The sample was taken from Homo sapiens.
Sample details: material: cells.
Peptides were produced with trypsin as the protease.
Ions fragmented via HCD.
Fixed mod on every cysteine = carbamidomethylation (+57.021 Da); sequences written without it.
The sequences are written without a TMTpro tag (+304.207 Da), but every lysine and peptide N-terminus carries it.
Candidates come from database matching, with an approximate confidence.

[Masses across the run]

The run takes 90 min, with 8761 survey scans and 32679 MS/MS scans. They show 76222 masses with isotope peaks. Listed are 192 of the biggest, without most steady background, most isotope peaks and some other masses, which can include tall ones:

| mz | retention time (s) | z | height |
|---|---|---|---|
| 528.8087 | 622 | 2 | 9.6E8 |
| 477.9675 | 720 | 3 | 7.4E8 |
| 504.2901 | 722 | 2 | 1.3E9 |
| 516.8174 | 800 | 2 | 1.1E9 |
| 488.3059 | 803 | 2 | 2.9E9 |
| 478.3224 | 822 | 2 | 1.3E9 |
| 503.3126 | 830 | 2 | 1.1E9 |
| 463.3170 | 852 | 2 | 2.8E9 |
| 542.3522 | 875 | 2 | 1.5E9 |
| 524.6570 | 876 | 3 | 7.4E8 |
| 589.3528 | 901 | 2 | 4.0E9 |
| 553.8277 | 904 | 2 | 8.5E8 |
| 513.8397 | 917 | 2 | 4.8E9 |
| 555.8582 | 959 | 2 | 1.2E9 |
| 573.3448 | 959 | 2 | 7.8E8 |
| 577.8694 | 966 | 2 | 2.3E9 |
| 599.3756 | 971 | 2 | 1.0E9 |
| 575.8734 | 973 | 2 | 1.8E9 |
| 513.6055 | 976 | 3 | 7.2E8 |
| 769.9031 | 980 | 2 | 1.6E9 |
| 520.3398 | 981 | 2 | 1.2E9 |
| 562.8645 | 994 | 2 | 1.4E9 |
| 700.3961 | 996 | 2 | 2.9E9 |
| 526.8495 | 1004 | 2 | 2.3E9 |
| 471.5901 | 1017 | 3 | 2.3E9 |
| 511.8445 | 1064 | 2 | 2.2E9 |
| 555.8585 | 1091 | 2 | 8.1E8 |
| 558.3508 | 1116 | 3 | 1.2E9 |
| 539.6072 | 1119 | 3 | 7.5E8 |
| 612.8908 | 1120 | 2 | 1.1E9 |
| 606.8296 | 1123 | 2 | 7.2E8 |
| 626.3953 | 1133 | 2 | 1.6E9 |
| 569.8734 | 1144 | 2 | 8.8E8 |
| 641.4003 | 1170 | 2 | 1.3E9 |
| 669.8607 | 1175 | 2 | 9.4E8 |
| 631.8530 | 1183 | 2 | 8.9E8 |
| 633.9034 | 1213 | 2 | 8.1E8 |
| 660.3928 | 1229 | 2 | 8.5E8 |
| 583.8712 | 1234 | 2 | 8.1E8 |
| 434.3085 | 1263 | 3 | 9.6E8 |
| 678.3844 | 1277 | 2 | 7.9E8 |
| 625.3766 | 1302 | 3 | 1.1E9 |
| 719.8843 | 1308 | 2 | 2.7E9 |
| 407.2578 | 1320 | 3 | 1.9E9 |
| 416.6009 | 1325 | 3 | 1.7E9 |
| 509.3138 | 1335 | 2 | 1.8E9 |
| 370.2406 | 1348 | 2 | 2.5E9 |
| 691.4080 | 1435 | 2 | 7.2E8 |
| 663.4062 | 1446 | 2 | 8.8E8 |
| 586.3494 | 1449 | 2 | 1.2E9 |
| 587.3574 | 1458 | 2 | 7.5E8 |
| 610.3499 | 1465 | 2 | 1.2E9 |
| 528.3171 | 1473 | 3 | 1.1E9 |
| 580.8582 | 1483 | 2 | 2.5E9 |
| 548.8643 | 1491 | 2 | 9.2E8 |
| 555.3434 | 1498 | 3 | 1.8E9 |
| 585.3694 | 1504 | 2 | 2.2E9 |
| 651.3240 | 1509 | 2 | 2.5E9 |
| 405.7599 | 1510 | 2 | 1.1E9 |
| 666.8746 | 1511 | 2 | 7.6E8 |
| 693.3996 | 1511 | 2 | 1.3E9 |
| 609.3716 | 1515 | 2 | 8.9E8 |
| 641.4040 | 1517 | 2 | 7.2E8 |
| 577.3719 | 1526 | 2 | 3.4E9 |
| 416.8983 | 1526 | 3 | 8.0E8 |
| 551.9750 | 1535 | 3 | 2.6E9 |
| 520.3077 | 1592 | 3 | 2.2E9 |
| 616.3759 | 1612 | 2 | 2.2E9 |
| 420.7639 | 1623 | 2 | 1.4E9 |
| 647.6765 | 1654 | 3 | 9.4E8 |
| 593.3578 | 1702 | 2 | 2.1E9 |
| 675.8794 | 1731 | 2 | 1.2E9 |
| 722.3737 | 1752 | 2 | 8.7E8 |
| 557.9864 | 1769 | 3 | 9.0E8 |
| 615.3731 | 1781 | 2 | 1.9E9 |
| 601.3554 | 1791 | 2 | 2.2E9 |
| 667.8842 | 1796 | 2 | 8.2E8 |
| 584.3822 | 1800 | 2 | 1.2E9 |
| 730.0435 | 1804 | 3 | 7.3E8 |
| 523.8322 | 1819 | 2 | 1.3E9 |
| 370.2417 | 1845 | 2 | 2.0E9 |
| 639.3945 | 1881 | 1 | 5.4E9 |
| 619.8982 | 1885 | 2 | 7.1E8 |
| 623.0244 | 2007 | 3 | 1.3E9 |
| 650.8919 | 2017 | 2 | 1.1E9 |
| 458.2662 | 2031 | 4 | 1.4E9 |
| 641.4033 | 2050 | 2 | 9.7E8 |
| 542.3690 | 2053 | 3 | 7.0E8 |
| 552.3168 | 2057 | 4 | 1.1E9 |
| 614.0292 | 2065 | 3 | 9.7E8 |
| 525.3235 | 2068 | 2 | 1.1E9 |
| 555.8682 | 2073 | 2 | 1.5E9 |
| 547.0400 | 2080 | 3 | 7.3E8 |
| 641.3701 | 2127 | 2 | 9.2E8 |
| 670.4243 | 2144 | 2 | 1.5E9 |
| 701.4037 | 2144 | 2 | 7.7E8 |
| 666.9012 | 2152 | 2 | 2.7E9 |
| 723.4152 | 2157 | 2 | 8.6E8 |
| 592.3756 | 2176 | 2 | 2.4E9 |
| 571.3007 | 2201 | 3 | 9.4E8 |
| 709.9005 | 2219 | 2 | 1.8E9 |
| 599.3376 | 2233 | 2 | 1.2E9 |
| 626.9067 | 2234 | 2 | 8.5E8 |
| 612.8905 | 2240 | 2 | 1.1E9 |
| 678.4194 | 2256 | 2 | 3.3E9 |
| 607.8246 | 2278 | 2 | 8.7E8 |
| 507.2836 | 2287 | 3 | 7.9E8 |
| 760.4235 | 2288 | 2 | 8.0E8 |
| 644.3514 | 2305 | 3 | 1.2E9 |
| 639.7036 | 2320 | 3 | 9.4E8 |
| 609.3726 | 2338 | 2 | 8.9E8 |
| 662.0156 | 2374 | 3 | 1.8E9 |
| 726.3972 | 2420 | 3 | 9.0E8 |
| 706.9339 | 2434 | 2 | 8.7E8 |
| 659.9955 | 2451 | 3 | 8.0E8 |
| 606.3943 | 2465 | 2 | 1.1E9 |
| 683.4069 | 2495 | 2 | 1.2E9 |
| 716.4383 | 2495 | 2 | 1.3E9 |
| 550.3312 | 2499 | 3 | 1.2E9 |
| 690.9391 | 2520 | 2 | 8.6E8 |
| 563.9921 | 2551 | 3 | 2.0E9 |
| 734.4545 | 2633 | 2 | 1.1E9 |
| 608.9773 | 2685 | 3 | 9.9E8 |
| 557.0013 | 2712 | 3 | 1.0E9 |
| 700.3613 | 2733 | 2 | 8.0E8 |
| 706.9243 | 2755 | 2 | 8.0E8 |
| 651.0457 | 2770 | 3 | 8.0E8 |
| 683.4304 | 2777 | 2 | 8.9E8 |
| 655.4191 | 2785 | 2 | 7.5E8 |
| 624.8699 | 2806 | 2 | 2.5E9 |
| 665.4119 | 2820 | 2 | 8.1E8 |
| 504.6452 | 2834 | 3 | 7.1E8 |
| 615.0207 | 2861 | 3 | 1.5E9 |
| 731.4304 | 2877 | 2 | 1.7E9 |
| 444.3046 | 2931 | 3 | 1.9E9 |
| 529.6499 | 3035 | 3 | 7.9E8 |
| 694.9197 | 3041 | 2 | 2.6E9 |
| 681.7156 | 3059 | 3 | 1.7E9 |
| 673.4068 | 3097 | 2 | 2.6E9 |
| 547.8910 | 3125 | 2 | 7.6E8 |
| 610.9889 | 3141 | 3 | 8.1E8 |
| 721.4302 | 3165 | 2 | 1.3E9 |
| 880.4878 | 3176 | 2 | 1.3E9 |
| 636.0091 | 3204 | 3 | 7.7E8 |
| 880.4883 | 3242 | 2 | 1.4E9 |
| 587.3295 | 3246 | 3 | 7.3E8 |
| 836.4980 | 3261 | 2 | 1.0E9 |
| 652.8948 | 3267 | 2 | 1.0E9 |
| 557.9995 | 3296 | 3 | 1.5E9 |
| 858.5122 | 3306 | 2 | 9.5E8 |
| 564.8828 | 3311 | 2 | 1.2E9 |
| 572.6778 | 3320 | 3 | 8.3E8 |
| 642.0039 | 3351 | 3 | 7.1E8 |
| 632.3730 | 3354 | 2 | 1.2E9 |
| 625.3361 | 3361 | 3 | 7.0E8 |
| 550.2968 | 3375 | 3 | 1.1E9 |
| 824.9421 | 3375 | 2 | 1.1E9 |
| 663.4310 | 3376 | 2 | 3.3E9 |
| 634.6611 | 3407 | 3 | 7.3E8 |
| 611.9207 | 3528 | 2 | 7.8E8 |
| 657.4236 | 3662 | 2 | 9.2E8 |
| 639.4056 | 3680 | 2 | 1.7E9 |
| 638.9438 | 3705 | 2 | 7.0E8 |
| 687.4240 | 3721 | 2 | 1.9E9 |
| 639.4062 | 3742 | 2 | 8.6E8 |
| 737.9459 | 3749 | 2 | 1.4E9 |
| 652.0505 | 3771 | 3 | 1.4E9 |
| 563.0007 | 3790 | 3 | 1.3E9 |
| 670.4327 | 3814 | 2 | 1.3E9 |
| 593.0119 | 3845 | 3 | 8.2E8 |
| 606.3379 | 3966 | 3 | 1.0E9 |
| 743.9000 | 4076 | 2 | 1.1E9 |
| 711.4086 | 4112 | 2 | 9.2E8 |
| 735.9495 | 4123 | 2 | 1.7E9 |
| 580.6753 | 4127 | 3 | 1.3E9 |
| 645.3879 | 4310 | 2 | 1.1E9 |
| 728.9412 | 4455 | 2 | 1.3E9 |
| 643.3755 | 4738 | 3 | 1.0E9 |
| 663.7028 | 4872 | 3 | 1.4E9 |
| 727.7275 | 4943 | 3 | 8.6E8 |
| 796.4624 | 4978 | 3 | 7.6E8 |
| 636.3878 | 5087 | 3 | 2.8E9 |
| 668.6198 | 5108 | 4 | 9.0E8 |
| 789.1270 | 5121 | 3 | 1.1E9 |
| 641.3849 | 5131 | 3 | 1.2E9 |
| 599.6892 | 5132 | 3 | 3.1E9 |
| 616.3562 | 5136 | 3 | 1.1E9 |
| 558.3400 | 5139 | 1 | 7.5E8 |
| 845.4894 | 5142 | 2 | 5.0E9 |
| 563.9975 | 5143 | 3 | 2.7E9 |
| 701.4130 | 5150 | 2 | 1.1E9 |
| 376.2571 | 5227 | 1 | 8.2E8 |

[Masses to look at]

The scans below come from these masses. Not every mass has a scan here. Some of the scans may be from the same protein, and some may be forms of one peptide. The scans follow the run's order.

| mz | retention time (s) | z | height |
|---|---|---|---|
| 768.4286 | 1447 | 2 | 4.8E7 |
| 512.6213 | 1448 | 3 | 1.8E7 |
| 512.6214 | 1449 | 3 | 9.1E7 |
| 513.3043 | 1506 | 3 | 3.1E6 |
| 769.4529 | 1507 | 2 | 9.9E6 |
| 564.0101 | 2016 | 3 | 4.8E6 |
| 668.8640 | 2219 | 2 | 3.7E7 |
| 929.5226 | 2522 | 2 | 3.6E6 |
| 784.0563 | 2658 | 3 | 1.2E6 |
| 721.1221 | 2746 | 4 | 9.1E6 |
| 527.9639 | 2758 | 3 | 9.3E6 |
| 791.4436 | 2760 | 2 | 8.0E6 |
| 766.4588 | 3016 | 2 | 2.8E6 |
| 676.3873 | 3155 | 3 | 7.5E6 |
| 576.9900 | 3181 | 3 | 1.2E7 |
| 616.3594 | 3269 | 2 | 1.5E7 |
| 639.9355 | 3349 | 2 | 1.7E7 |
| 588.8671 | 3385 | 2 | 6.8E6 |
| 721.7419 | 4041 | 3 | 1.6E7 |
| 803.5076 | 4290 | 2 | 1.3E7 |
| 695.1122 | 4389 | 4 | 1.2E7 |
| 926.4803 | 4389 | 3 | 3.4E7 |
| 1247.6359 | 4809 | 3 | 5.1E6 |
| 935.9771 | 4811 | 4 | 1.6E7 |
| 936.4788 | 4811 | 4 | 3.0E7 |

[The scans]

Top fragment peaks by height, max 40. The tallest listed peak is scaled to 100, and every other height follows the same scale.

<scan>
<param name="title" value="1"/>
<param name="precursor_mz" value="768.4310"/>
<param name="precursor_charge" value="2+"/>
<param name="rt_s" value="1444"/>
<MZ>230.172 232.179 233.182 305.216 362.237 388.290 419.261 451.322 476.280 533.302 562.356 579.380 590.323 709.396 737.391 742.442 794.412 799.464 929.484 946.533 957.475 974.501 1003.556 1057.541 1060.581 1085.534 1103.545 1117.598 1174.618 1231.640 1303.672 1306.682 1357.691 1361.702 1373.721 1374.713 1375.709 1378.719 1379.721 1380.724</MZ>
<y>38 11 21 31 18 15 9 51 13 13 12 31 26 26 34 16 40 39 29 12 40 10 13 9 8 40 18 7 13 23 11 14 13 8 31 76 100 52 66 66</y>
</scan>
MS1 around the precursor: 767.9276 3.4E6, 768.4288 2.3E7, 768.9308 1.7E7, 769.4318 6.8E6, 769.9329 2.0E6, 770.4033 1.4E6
Matched peaks: y1 +K = 451.32, y2 +Q = 579.38, y3 +Y = 742.44, y4 +G = 799.46, y5 +F = 946.53, y6 +G = 1003.56, y7 +G = 1060.58, y8 +G = 1117.60, y9 +G = 1174.62, b1 +G = 362.24, b2 +G = 419.26, b3 +G = 476.28, b4 +G = 533.30, b5 +G = 590.32, b6 +F = 737.39, b7 +G = 794.41, b8 +Y = 957.48, b9 +Q = 1085.53, y2-NH3 = 562.36, a6 = 709.40, a8 = 929.48, a9 = 1057.54, whole tag = 305.22
Assignment: GGGGGFGYQK, secure, 99%
Source protein: ATP-dependent RNA helicase DDX18 (DDX18, Q9NVP1)

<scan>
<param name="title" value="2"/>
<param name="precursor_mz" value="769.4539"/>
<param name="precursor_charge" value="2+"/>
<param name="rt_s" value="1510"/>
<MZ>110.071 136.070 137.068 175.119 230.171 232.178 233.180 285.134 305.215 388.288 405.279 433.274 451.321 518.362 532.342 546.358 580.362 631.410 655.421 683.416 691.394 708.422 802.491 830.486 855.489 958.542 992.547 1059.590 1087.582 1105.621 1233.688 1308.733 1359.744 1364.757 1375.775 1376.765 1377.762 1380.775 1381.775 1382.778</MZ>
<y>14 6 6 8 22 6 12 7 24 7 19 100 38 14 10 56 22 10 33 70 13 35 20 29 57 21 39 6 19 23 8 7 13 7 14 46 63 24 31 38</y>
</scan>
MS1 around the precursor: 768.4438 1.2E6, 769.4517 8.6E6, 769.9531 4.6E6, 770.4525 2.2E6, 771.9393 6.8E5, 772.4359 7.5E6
Matched peaks: y1 +K = 451.32, y2 +E = 580.36, y3 +Q = 708.42, y4 +F = 855.49, y5 +H = 992.55, b1 +Q = 433.27, b2 +L = 546.36, b3 +H = 683.42, b4 +F = 830.49, b5 +Q = 958.54, b6 +E = 1087.58, y3-NH3 = 691.39, a1 = 405.28, a2 = 518.36, a3 = 655.42, a4 = 802.49, a6 = 1059.59, internal-HF = 285.13, H immonium = 110.07, whole tag = 305.22
Assignment: QLHFQEK, secure, 99%
Source protein: SEC23-interacting protein (SEC23IP, Q9Y6Y8)

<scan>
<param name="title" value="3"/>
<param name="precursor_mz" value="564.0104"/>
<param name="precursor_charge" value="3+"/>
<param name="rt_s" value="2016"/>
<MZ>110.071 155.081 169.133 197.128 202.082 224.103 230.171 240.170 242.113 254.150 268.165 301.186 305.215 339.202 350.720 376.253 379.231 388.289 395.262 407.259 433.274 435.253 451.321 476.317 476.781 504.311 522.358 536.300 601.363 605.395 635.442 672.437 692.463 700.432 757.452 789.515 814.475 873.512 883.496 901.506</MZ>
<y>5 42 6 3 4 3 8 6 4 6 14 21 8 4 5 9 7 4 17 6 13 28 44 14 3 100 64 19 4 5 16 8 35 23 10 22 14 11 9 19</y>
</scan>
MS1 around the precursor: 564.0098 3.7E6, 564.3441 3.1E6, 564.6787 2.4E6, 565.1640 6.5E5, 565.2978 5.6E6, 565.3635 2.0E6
Matched peaks: y1 +K = 451.32, y2 +A = 522.36, y3 +L = 635.44, y4 +G = 692.46, y5 +P = 789.52, y5(2+) = 395.26, b1 +A = 376.25, b2 +G = 433.27, b3 +A = 504.31, b4 +P = 601.36, b5 +V = 700.43, b6 +G = 757.45, b7 +G = 814.48, b8 +S = 901.51, b8-H2O = 883.50, a3 = 476.32, a5 = 672.44, a8 = 873.51, internal-PG = 155.08, internal-PV-CO = 169.13, internal-PV = 197.13, internal-GGS = 202.08, internal-GSP-H2O = 224.10, internal-GSP = 242.11, internal-PVG = 254.15, internal-APV = 268.17, internal-PGLA = 339.20, whole tag = 305.22
Assignment: AGAPVGGSPGLAK, secure, 99%
Source protein: Helicase SRCAP (SRCAP, Q6ZRS2)

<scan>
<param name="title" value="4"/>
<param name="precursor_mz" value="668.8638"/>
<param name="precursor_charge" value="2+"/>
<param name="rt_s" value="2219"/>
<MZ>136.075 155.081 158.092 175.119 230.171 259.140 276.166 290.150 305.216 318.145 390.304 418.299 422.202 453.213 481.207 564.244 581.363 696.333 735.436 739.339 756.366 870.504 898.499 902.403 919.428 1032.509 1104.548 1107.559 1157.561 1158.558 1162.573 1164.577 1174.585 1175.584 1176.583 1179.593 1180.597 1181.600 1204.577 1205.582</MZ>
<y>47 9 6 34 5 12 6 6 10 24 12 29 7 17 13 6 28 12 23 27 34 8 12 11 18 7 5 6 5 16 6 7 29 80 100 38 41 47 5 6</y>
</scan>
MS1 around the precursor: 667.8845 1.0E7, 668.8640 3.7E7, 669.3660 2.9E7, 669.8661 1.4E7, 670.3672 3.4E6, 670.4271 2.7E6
Matched peaks: y1 +R = 175.12, y2 +T = 276.17, y6 = 756.37, y7 +Y = 919.43, b1 +L = 418.30, b2 +Y = 581.36, b4 +PG = 735.44, b5 +Y = 898.50, y1-NH3 = 158.09, y2-NH3 = 259.14, y3-NH3 = 422.20, y6-NH3 = 739.34, y7-NH3 = 902.40, a1 = 390.30, a5 = 870.50, internal-YPG = 318.15, internal-YPGY = 481.21, Y immonium = 136.08, whole tag = 305.22
Assignment: LYPGYYTR, secure, 99%
Source protein: Procollagen-lysine,2-oxoglutarate 5-dioxygenase 1 (PLOD1, Q02809)

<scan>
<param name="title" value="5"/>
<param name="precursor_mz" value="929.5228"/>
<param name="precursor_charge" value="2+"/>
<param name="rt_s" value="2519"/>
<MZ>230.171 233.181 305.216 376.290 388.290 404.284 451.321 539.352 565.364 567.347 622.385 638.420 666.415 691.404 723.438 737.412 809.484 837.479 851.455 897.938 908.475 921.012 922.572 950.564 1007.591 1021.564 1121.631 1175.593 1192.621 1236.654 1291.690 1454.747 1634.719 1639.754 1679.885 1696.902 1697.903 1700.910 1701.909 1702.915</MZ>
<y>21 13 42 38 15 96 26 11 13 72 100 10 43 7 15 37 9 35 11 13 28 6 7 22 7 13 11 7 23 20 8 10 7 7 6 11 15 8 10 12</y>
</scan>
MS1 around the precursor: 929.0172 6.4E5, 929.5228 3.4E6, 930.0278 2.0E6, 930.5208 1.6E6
Matched peaks: y1 +K = 451.32, y2 +N = 565.36, y3 +G = 622.39, y4 +N[+0.9840] = 737.41, y5 +N = 851.46, y6 +G = 908.48, y7 +L = 1021.56, y9 +GN = 1192.62, y10 +V = 1291.69, y11 +Y = 1454.75, b1 +V = 404.28, b2 +Y = 567.35, b3 +V = 666.42, b4 +G = 723.44, b5 +N = 837.48, b6 +L = 950.56, b7 +G = 1007.59, b8 +N = 1121.63, b9 +N[+0.9840] = 1236.65, y9-NH3 = 1175.59, a1 = 376.29, a2 = 539.35, a3 = 638.42, a5 = 809.48, a6 = 922.57, precursor-NH3(2+) = 921.01, whole tag = 305.22
Assignment: VYVGNLGNN[+0.9840]GNK, secure, 99%
Source protein: Serine/arginine-rich splicing factor 3 (SRSF3, P84103)

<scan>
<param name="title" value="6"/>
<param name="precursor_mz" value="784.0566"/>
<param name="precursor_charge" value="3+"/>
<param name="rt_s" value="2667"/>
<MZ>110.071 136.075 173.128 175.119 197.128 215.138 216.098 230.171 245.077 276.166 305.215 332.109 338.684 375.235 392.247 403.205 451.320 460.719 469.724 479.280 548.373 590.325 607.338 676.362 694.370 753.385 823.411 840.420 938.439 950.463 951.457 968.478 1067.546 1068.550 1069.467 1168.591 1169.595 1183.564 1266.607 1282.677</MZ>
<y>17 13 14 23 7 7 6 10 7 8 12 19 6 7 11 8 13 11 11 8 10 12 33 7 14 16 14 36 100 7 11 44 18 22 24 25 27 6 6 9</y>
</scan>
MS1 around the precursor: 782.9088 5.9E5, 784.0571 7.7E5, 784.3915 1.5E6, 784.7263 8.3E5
Matched peaks: y1 +R = 175.12, y2 +T = 276.17, y3 +V = 375.24, y5 +NT = 590.33, y6 +Y = 753.39, y7 +S = 840.42, y8 +Q = 968.48, y9 +V = 1067.55, y10 +T = 1168.59, b1 +S = 392.25, b2 +S = 479.28, b3 +Q = 607.34, b4 +S = 694.37, b5 +E = 823.41, b6 +D = 938.44, y8-H2O = 950.46, y8-NH3 = 951.46, b4-H2O = 676.36, internal-LT-H2O = 197.13, internal-LT = 215.14, internal-SQ = 216.10, internal-ED = 245.08, internal-SED = 332.11, Y immonium = 136.08, whole tag = 305.22, y9 M+1 = 1068.55, y10 M+1 = 1169.60
Assignment: SSQSEDMLTVQSYNTVTR, secure, 99%
Source protein: Kelch-like protein 42 (KLHL42, Q9P2K6)

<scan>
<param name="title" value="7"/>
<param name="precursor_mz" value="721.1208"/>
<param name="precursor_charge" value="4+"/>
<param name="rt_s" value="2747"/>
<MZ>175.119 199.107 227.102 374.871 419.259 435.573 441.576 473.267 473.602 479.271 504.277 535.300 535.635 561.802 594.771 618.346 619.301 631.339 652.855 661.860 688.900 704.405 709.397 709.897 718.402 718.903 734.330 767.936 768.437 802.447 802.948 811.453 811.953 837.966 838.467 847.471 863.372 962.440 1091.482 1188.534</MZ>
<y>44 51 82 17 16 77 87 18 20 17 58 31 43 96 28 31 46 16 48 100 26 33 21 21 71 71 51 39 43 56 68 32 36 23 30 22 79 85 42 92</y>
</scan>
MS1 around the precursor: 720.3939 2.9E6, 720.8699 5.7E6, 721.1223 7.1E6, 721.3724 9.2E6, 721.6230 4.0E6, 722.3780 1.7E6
Matched peaks: y1 +R = 175.12, y4 +SLE = 504.28, y5 +D = 619.30, y6 +D = 734.33, y7 +E = 863.37, y8 +V = 962.44, y9 +E = 1091.48, y10 +P = 1188.53, y10(2+) = 594.77, b1 +N = 419.26, b3 +PD = 631.34, b7(2+) = 561.80, b7(3+) = 374.87, b8(2+) +L = 618.35, b9(2+) +S = 661.86, b9(3+) = 441.58, b10(2+) +L = 718.40, b10(3+) = 479.27, b11(2+) +V = 767.94, b12(2+) +S = 811.45, b9-H2O(2+) = 652.86, b10-H2O(2+) = 709.40, b10-NH3(2+) = 709.90, b12-H2O(2+) = 802.45, b12-NH3(2+) = 802.95, b13-H2O(2+) = 837.97, b13-NH3(2+) = 838.47, internal-PT = 199.11, internal-PE = 227.10, b10(2+) M+1 = 718.90, b11(2+) M+1 = 768.44, b12(2+) M+1 = 811.95
Assignment: NPDRPTHLSLVSAPEVEDDSLER picked at isotope +1, secure, 99%
Source protein: ATP-dependent RNA helicase DHX8 (DHX8, Q14562)

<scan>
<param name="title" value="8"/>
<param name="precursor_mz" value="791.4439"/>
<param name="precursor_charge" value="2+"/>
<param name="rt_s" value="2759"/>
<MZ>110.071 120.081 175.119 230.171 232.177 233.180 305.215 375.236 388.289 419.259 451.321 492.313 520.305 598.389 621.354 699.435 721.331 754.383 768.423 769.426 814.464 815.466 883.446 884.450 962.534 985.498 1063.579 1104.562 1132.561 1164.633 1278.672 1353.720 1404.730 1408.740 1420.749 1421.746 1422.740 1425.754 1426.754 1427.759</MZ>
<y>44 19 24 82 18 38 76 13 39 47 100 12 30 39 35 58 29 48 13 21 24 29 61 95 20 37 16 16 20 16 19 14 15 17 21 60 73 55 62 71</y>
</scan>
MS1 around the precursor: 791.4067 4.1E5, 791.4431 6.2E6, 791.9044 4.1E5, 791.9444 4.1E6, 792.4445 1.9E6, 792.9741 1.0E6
Matched peaks: y1 +K = 451.32, y2 +F = 598.39, y3 +T = 699.44, y4 +D = 814.46, b1 +N = 419.26, b2 +T = 520.31, b3 +T = 621.35, b4 +F = 768.42, b5 +D = 883.45, a2 = 492.31, F immonium = 120.08, whole tag = 305.22
Assignment: NTTFDTFK, secure, 99%
Source protein: ATP-dependent RNA helicase DHX8 (DHX8, Q14562)

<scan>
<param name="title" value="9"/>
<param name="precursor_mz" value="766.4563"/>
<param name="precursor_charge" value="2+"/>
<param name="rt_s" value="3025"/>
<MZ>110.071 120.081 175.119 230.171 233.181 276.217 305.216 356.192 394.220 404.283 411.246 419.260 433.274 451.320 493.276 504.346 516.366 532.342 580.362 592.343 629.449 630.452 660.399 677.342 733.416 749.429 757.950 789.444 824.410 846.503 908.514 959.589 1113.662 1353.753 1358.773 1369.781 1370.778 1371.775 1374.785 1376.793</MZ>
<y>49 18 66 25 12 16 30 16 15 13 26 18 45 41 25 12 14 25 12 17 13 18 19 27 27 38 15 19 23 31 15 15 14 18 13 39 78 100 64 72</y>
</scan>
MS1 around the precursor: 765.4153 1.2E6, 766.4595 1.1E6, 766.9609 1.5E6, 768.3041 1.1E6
Matched peaks: y1 +R = 175.12, y11 = 1113.66, b1 +N = 419.26, b5 = 733.42, b6 +L = 846.50, b7 +I = 959.59, y3-NH3 = 356.19, precursor-NH3(2+) = 757.95, whole tag = 305.22
Assignment: NGTGVLILSPTR, probable, 90%
Source protein: ATP-dependent RNA helicase DDX18 (DDX18, Q9NVP1)

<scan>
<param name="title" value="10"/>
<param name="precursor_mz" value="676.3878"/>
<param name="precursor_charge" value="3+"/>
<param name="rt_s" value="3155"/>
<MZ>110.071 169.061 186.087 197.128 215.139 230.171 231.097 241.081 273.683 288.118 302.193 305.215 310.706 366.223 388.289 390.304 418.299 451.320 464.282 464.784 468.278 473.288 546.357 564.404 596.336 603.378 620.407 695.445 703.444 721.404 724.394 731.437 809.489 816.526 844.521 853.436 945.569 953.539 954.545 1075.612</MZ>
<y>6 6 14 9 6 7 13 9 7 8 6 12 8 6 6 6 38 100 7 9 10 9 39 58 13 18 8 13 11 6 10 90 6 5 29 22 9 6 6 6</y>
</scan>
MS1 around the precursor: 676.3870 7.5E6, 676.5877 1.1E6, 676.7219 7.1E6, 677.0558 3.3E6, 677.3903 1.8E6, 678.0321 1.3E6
Matched peaks: y1 +K = 451.32, y2 +I = 564.40, y3 +M = 695.45, y4 +N = 809.49, y6 +GS = 953.54, b1 +L = 418.30, b2 +Q = 546.36, b3 +G = 603.38, b4 +Q = 731.44, b5 +I = 844.52, b6 +T = 945.57, a1 = 390.30, a4 = 703.44, a5 = 816.53, internal-QG = 186.09, internal-IT-H2O = 197.13, internal-IT = 215.14, internal-TE = 231.10, internal-TEG = 288.12, whole tag = 305.22, y6 M+1 = 954.55
Assignment: LQGQITEGSNMIK, secure, 99%
Source protein: Histone acetyltransferase KAT7 (KAT7, O95251)

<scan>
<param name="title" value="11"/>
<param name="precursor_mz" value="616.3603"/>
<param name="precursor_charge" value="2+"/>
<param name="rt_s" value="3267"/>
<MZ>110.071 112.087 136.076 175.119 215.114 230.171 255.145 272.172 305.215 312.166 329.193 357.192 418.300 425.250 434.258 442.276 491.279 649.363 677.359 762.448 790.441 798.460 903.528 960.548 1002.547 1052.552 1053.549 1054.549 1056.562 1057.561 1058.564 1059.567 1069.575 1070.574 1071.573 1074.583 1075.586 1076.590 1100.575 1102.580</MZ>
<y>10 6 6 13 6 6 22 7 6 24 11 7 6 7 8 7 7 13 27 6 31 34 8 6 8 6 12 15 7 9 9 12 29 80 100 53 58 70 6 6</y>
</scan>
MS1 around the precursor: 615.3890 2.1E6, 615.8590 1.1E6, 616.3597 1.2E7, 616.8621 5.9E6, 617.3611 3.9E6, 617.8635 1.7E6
Matched peaks: y1 +R = 175.12, y2 +P = 272.17, y3 +G = 329.19, y4 +L = 442.28, y7 +GWL = 798.46, b1 +E = 434.26, b2 +G = 491.28, b3 +W = 677.36, b4 +L = 790.44, b5 +L = 903.53, b6 +G = 960.55, y2-NH3 = 255.15, y3-NH3 = 312.17, y4-NH3 = 425.25, a3 = 649.36, a4 = 762.45, internal-GWL = 357.19, R-NH3 immonium = 112.09, whole tag = 305.22
Assignment: EGWLLGPR, secure, 99%
Source protein: Kelch-like protein 42 (KLHL42, Q9P2K6)

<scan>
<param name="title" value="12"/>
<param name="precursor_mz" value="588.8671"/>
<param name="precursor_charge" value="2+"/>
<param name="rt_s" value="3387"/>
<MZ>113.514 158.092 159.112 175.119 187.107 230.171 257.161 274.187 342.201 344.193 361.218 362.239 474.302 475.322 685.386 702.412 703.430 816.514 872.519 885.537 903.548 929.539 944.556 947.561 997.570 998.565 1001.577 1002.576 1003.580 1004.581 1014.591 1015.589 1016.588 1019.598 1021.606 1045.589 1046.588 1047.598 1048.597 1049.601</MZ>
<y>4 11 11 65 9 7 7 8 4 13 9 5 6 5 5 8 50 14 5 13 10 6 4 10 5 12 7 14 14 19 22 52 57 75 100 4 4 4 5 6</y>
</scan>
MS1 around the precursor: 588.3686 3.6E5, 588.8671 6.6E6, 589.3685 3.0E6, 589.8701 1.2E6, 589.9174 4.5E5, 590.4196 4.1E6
Matched peaks: y1 +R = 175.12, y2 +V = 274.19, y3 +S = 361.22, y4 +I = 474.30, y6 +DL = 702.41, b1 +G = 362.24, b2 +L = 475.32, b4 +DL = 703.43, b5 +I = 816.51, b6 +S = 903.55, y1-NH3 = 158.09, y2-NH3 = 257.16, y3-NH3 = 344.19, y6-NH3 = 685.39, b6-H2O = 885.54, internal-LDL = 342.20
Assignment: GLDLISVR, secure, 99%
Source protein: Probable ATP-dependent RNA helicase DDX59 (DDX59, Q5T1V6)

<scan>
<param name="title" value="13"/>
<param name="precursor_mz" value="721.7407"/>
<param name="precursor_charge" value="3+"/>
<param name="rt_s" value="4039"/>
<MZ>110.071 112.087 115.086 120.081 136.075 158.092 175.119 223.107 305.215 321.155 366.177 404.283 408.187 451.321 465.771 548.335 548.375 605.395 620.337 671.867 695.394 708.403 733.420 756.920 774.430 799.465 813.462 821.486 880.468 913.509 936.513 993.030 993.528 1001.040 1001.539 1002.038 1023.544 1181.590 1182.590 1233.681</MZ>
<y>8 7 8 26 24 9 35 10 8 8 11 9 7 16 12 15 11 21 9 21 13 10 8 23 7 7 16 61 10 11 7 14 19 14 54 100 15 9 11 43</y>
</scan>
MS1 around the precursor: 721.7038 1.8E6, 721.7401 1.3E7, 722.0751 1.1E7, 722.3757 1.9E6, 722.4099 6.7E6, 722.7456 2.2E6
Matched peaks: y1 +R = 175.12, y6 = 708.40, y7 +L = 821.49, y8 +D = 936.51, y9 +S = 1023.54, y11 +PL = 1233.68, y12(2+) +R = 695.39, y16(2+) = 880.47, b1 +V = 404.28, b3 +GS = 548.34, b5 +PE = 774.43, b6(2+) +R = 465.77, b10(2+) = 671.87, b12(2+) +LG = 756.92, b13(2+) +L = 813.46, y1-NH3 = 158.09, y2-NH3 = 321.16, y3-NH3 = 408.19, R-NH3 immonium = 112.09, Y immonium = 136.08, whole tag = 305.22
Assignment: VGSPERPLSDLGLISYR, secure, 99%
Source protein: Histone acetyltransferase KAT7 (KAT7, O95251)

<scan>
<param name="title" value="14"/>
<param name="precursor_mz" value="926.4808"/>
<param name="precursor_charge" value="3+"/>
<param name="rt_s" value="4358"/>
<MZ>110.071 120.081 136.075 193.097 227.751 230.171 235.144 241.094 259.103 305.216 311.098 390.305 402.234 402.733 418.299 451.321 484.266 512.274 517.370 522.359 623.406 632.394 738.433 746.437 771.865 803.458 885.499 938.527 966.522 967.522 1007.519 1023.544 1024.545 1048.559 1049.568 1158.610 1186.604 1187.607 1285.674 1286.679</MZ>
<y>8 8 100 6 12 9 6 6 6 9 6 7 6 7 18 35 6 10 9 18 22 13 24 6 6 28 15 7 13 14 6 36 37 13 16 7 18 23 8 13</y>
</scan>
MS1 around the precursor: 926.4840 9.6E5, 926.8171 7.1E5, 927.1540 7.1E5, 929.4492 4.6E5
Matched peaks: y1 +K = 451.32, y2 +A = 522.36, y3 +T = 623.41, y4 +D = 738.43, y5 +F = 885.50, y6 +Y = 1048.56, b1 +I = 418.30, b2 +V = 517.37, b3 +D = 632.39, b4 +N = 746.44, b5 +G = 803.46, b6 +Y = 966.52, b7 +G = 1023.54, b8 +Y = 1186.60, b9 +V = 1285.67, a1 = 390.31, a6 = 938.53, a8 = 1158.61, internal-SNG-H2O = 241.09, internal-SNG = 259.10, F immonium = 120.08, Y immonium = 136.08, whole tag = 305.22, b6 M+1 = 967.52, b7 M+1 = 1024.55, y6 M+1 = 1049.57, b8 M+1 = 1187.61
Assignment: IVDNGYGYVSNGSVYFDTAK, secure, 99%
Source protein: Cysteine--tRNA ligase, cytoplasmic (CARS1, P49589)

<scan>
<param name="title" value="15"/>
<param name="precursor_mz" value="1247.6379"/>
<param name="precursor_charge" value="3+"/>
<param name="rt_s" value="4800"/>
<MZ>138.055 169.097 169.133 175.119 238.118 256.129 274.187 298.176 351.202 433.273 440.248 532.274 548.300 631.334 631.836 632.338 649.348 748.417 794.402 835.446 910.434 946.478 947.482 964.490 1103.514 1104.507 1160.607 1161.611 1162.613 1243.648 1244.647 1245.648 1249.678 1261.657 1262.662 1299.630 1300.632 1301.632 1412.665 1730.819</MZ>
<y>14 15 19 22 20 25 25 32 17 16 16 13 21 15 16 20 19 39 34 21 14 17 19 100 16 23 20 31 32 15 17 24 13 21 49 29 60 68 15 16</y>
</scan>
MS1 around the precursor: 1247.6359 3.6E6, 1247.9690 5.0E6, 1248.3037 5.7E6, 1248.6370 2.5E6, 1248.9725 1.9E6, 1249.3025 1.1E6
Matched peaks: y1 +R = 175.12, y2 +V = 274.19, y4 +EE = 532.27, y5 +V = 631.33, y6 +Y = 794.40, y9 +GHD = 1103.51, y11 +PV = 1299.63, b1 +Q = 433.27, b2 +D = 548.30, b3 +T = 649.35, b4 +V = 748.42, b5 +S = 835.45, b6 +E = 964.49, b8 +PV = 1160.61, b9 +T = 1261.66, b6-H2O = 946.48, b9-H2O = 1243.65, internal-PA = 169.10, internal-PAS-H2O = 238.12, internal-PAS = 256.13, internal-PVT = 298.18, internal-PASLA = 440.25, b6-H2O M+1 = 947.48, b9-H2O M+1 = 1244.65, b9-H2O M+2 = 1245.65
Assignment: QDTVSEPVTPASLAALQSDVQPVGHDYVEEVR, probable, 90%
Source protein: Zinc finger RNA-binding protein (ZFR, Q96KR1)

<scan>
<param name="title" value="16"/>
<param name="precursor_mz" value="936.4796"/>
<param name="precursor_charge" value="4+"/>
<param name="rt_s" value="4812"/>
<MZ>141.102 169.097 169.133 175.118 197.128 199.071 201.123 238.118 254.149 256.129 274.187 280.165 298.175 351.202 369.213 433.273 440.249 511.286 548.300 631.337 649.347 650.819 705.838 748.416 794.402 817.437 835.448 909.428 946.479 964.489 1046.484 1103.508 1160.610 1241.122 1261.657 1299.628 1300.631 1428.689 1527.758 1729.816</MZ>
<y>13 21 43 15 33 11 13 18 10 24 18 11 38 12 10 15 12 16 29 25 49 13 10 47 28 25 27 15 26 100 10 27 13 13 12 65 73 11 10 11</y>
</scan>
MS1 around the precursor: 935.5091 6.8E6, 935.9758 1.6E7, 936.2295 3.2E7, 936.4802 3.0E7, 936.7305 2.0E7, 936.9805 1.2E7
Matched peaks: y1 +R = 175.12, y2 +V = 274.19, y5 +VEE = 631.34, y6 +Y = 794.40, y7 +D = 909.43, y8 +H = 1046.48, y9 +G = 1103.51, y11 +PV = 1299.63, y12 +Q[+0.9840] = 1428.69, y13 +V = 1527.76, y15 +SD = 1729.82, y23(2+) = 1241.12, b1 +Q = 433.27, b2 +D = 548.30, b3 +T = 649.35, b4 +V = 748.42, b5 +S = 835.45, b6 +E = 964.49, b8 +PV = 1160.61, b9 +T = 1261.66, y12-H2O(2+) = 705.84, b5-H2O = 817.44, b6-H2O = 946.48, internal-PA-CO = 141.10, internal-PA = 169.10, internal-PV-CO = 169.13, internal-PV = 197.13, internal-TV = 201.12, internal-PAS-H2O = 238.12, internal-PVG = 254.15, internal-PAS = 256.13, internal-PVT-H2O = 280.17, internal-PVT = 298.18, internal-VTPA = 369.21, internal-PASLA = 440.25, internal-PASLAA = 511.29, y11 M+1 = 1300.63
Assignment: QDTVSEPVTPASLAALQSDVQ[+0.9840]PVGHDYVEEVR picked at isotope +1, favoured, 65% or QDTVSEPVTPASLAALQSDVQPVGHDYVEEVR picked at isotope +2, outside chance, 25%
The 1 Da shift has two readings: isotope or deamidation.
Source protein: Zinc finger RNA-binding protein (ZFR, Q96KR1)

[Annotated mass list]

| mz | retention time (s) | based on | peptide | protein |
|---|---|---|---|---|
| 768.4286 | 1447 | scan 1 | GGGGGFGYQK | DDX18 |
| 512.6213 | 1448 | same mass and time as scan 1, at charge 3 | GGGGGFGYQK | DDX18 |
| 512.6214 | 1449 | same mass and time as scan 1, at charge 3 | GGGGGFGYQK | DDX18 |
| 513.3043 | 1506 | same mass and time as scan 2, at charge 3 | QLHFQEK | SEC23IP |
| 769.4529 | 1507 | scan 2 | QLHFQEK | SEC23IP |
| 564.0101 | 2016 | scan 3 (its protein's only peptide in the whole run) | AGAPVGGSPGLAK | SRCAP (rests on one peptide) |
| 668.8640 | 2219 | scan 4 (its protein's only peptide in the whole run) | LYPGYYTR | PLOD1 (rests on one peptide) |
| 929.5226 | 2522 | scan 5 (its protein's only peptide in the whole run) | VYVGNLGNN[+0.9840]GNK | SRSF3 (rests on one peptide) |
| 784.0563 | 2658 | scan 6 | SSQSEDMLTVQSYNTVTR | KLHL42 |
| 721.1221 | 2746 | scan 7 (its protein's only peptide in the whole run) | NPDRPTHLSLVSAPEVEDDSLER picked at isotope +1 | DHX8 (rests on one peptide) |
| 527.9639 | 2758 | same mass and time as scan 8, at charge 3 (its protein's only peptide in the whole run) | NTTFDTFK | DHX8 (rests on one peptide) |
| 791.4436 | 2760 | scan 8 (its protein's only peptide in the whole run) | NTTFDTFK | DHX8 (rests on one peptide) |
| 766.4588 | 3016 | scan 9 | NGTGVLILSPTR | DDX18 |
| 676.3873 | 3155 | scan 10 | LQGQITEGSNMIK | KAT7 |
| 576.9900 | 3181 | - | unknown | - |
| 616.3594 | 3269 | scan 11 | EGWLLGPR | KLHL42 |
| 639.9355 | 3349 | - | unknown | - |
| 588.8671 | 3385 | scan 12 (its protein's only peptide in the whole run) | GLDLISVR | DDX59 (rests on one peptide) |
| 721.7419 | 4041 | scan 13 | VGSPERPLSDLGLISYR | KAT7 |
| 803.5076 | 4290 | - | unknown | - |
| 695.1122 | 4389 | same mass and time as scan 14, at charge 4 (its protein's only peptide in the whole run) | IVDNGYGYVSNGSVYFDTAK | CARS1 (rests on one peptide) |
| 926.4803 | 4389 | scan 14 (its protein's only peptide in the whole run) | IVDNGYGYVSNGSVYFDTAK | CARS1 (rests on one peptide) |
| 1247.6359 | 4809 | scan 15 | QDTVSEPVTPASLAALQSDVQPVGHDYVEEVR | ZFR |
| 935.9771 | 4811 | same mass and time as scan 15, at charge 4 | QDTVSEPVTPASLAALQSDVQPVGHDYVEEVR | ZFR |
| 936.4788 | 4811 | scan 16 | QDTVSEPVTPASLAALQSDVQ[+0.9840]PVGHDYVEEVR picked at isotope +1 (uncertain) | ZFR |

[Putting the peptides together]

- Scans 1 and 9: 2 peptides of ATP-dependent RNA helicase DDX18 (DDX18, Q9NVP1). These scans cover residues 250-261 and 636-645 of its 670 residues.
- Scans 6 and 11: 2 peptides of Kelch-like protein 42 (KLHL42, Q9P2K6). These scans cover residues 76-83 and 409-426 of its 505 residues.
- Scans 7 and 8: 2 peptides of ATP-dependent RNA helicase DHX8 (DHX8, Q14562). These scans cover residues 60-67 and 366-388 of its 1220 residues.
- Scans 10 and 13: 2 peptides of Histone acetyltransferase KAT7 (KAT7, O95251). These scans cover residues 326-338 and 504-520 of its 611 residues.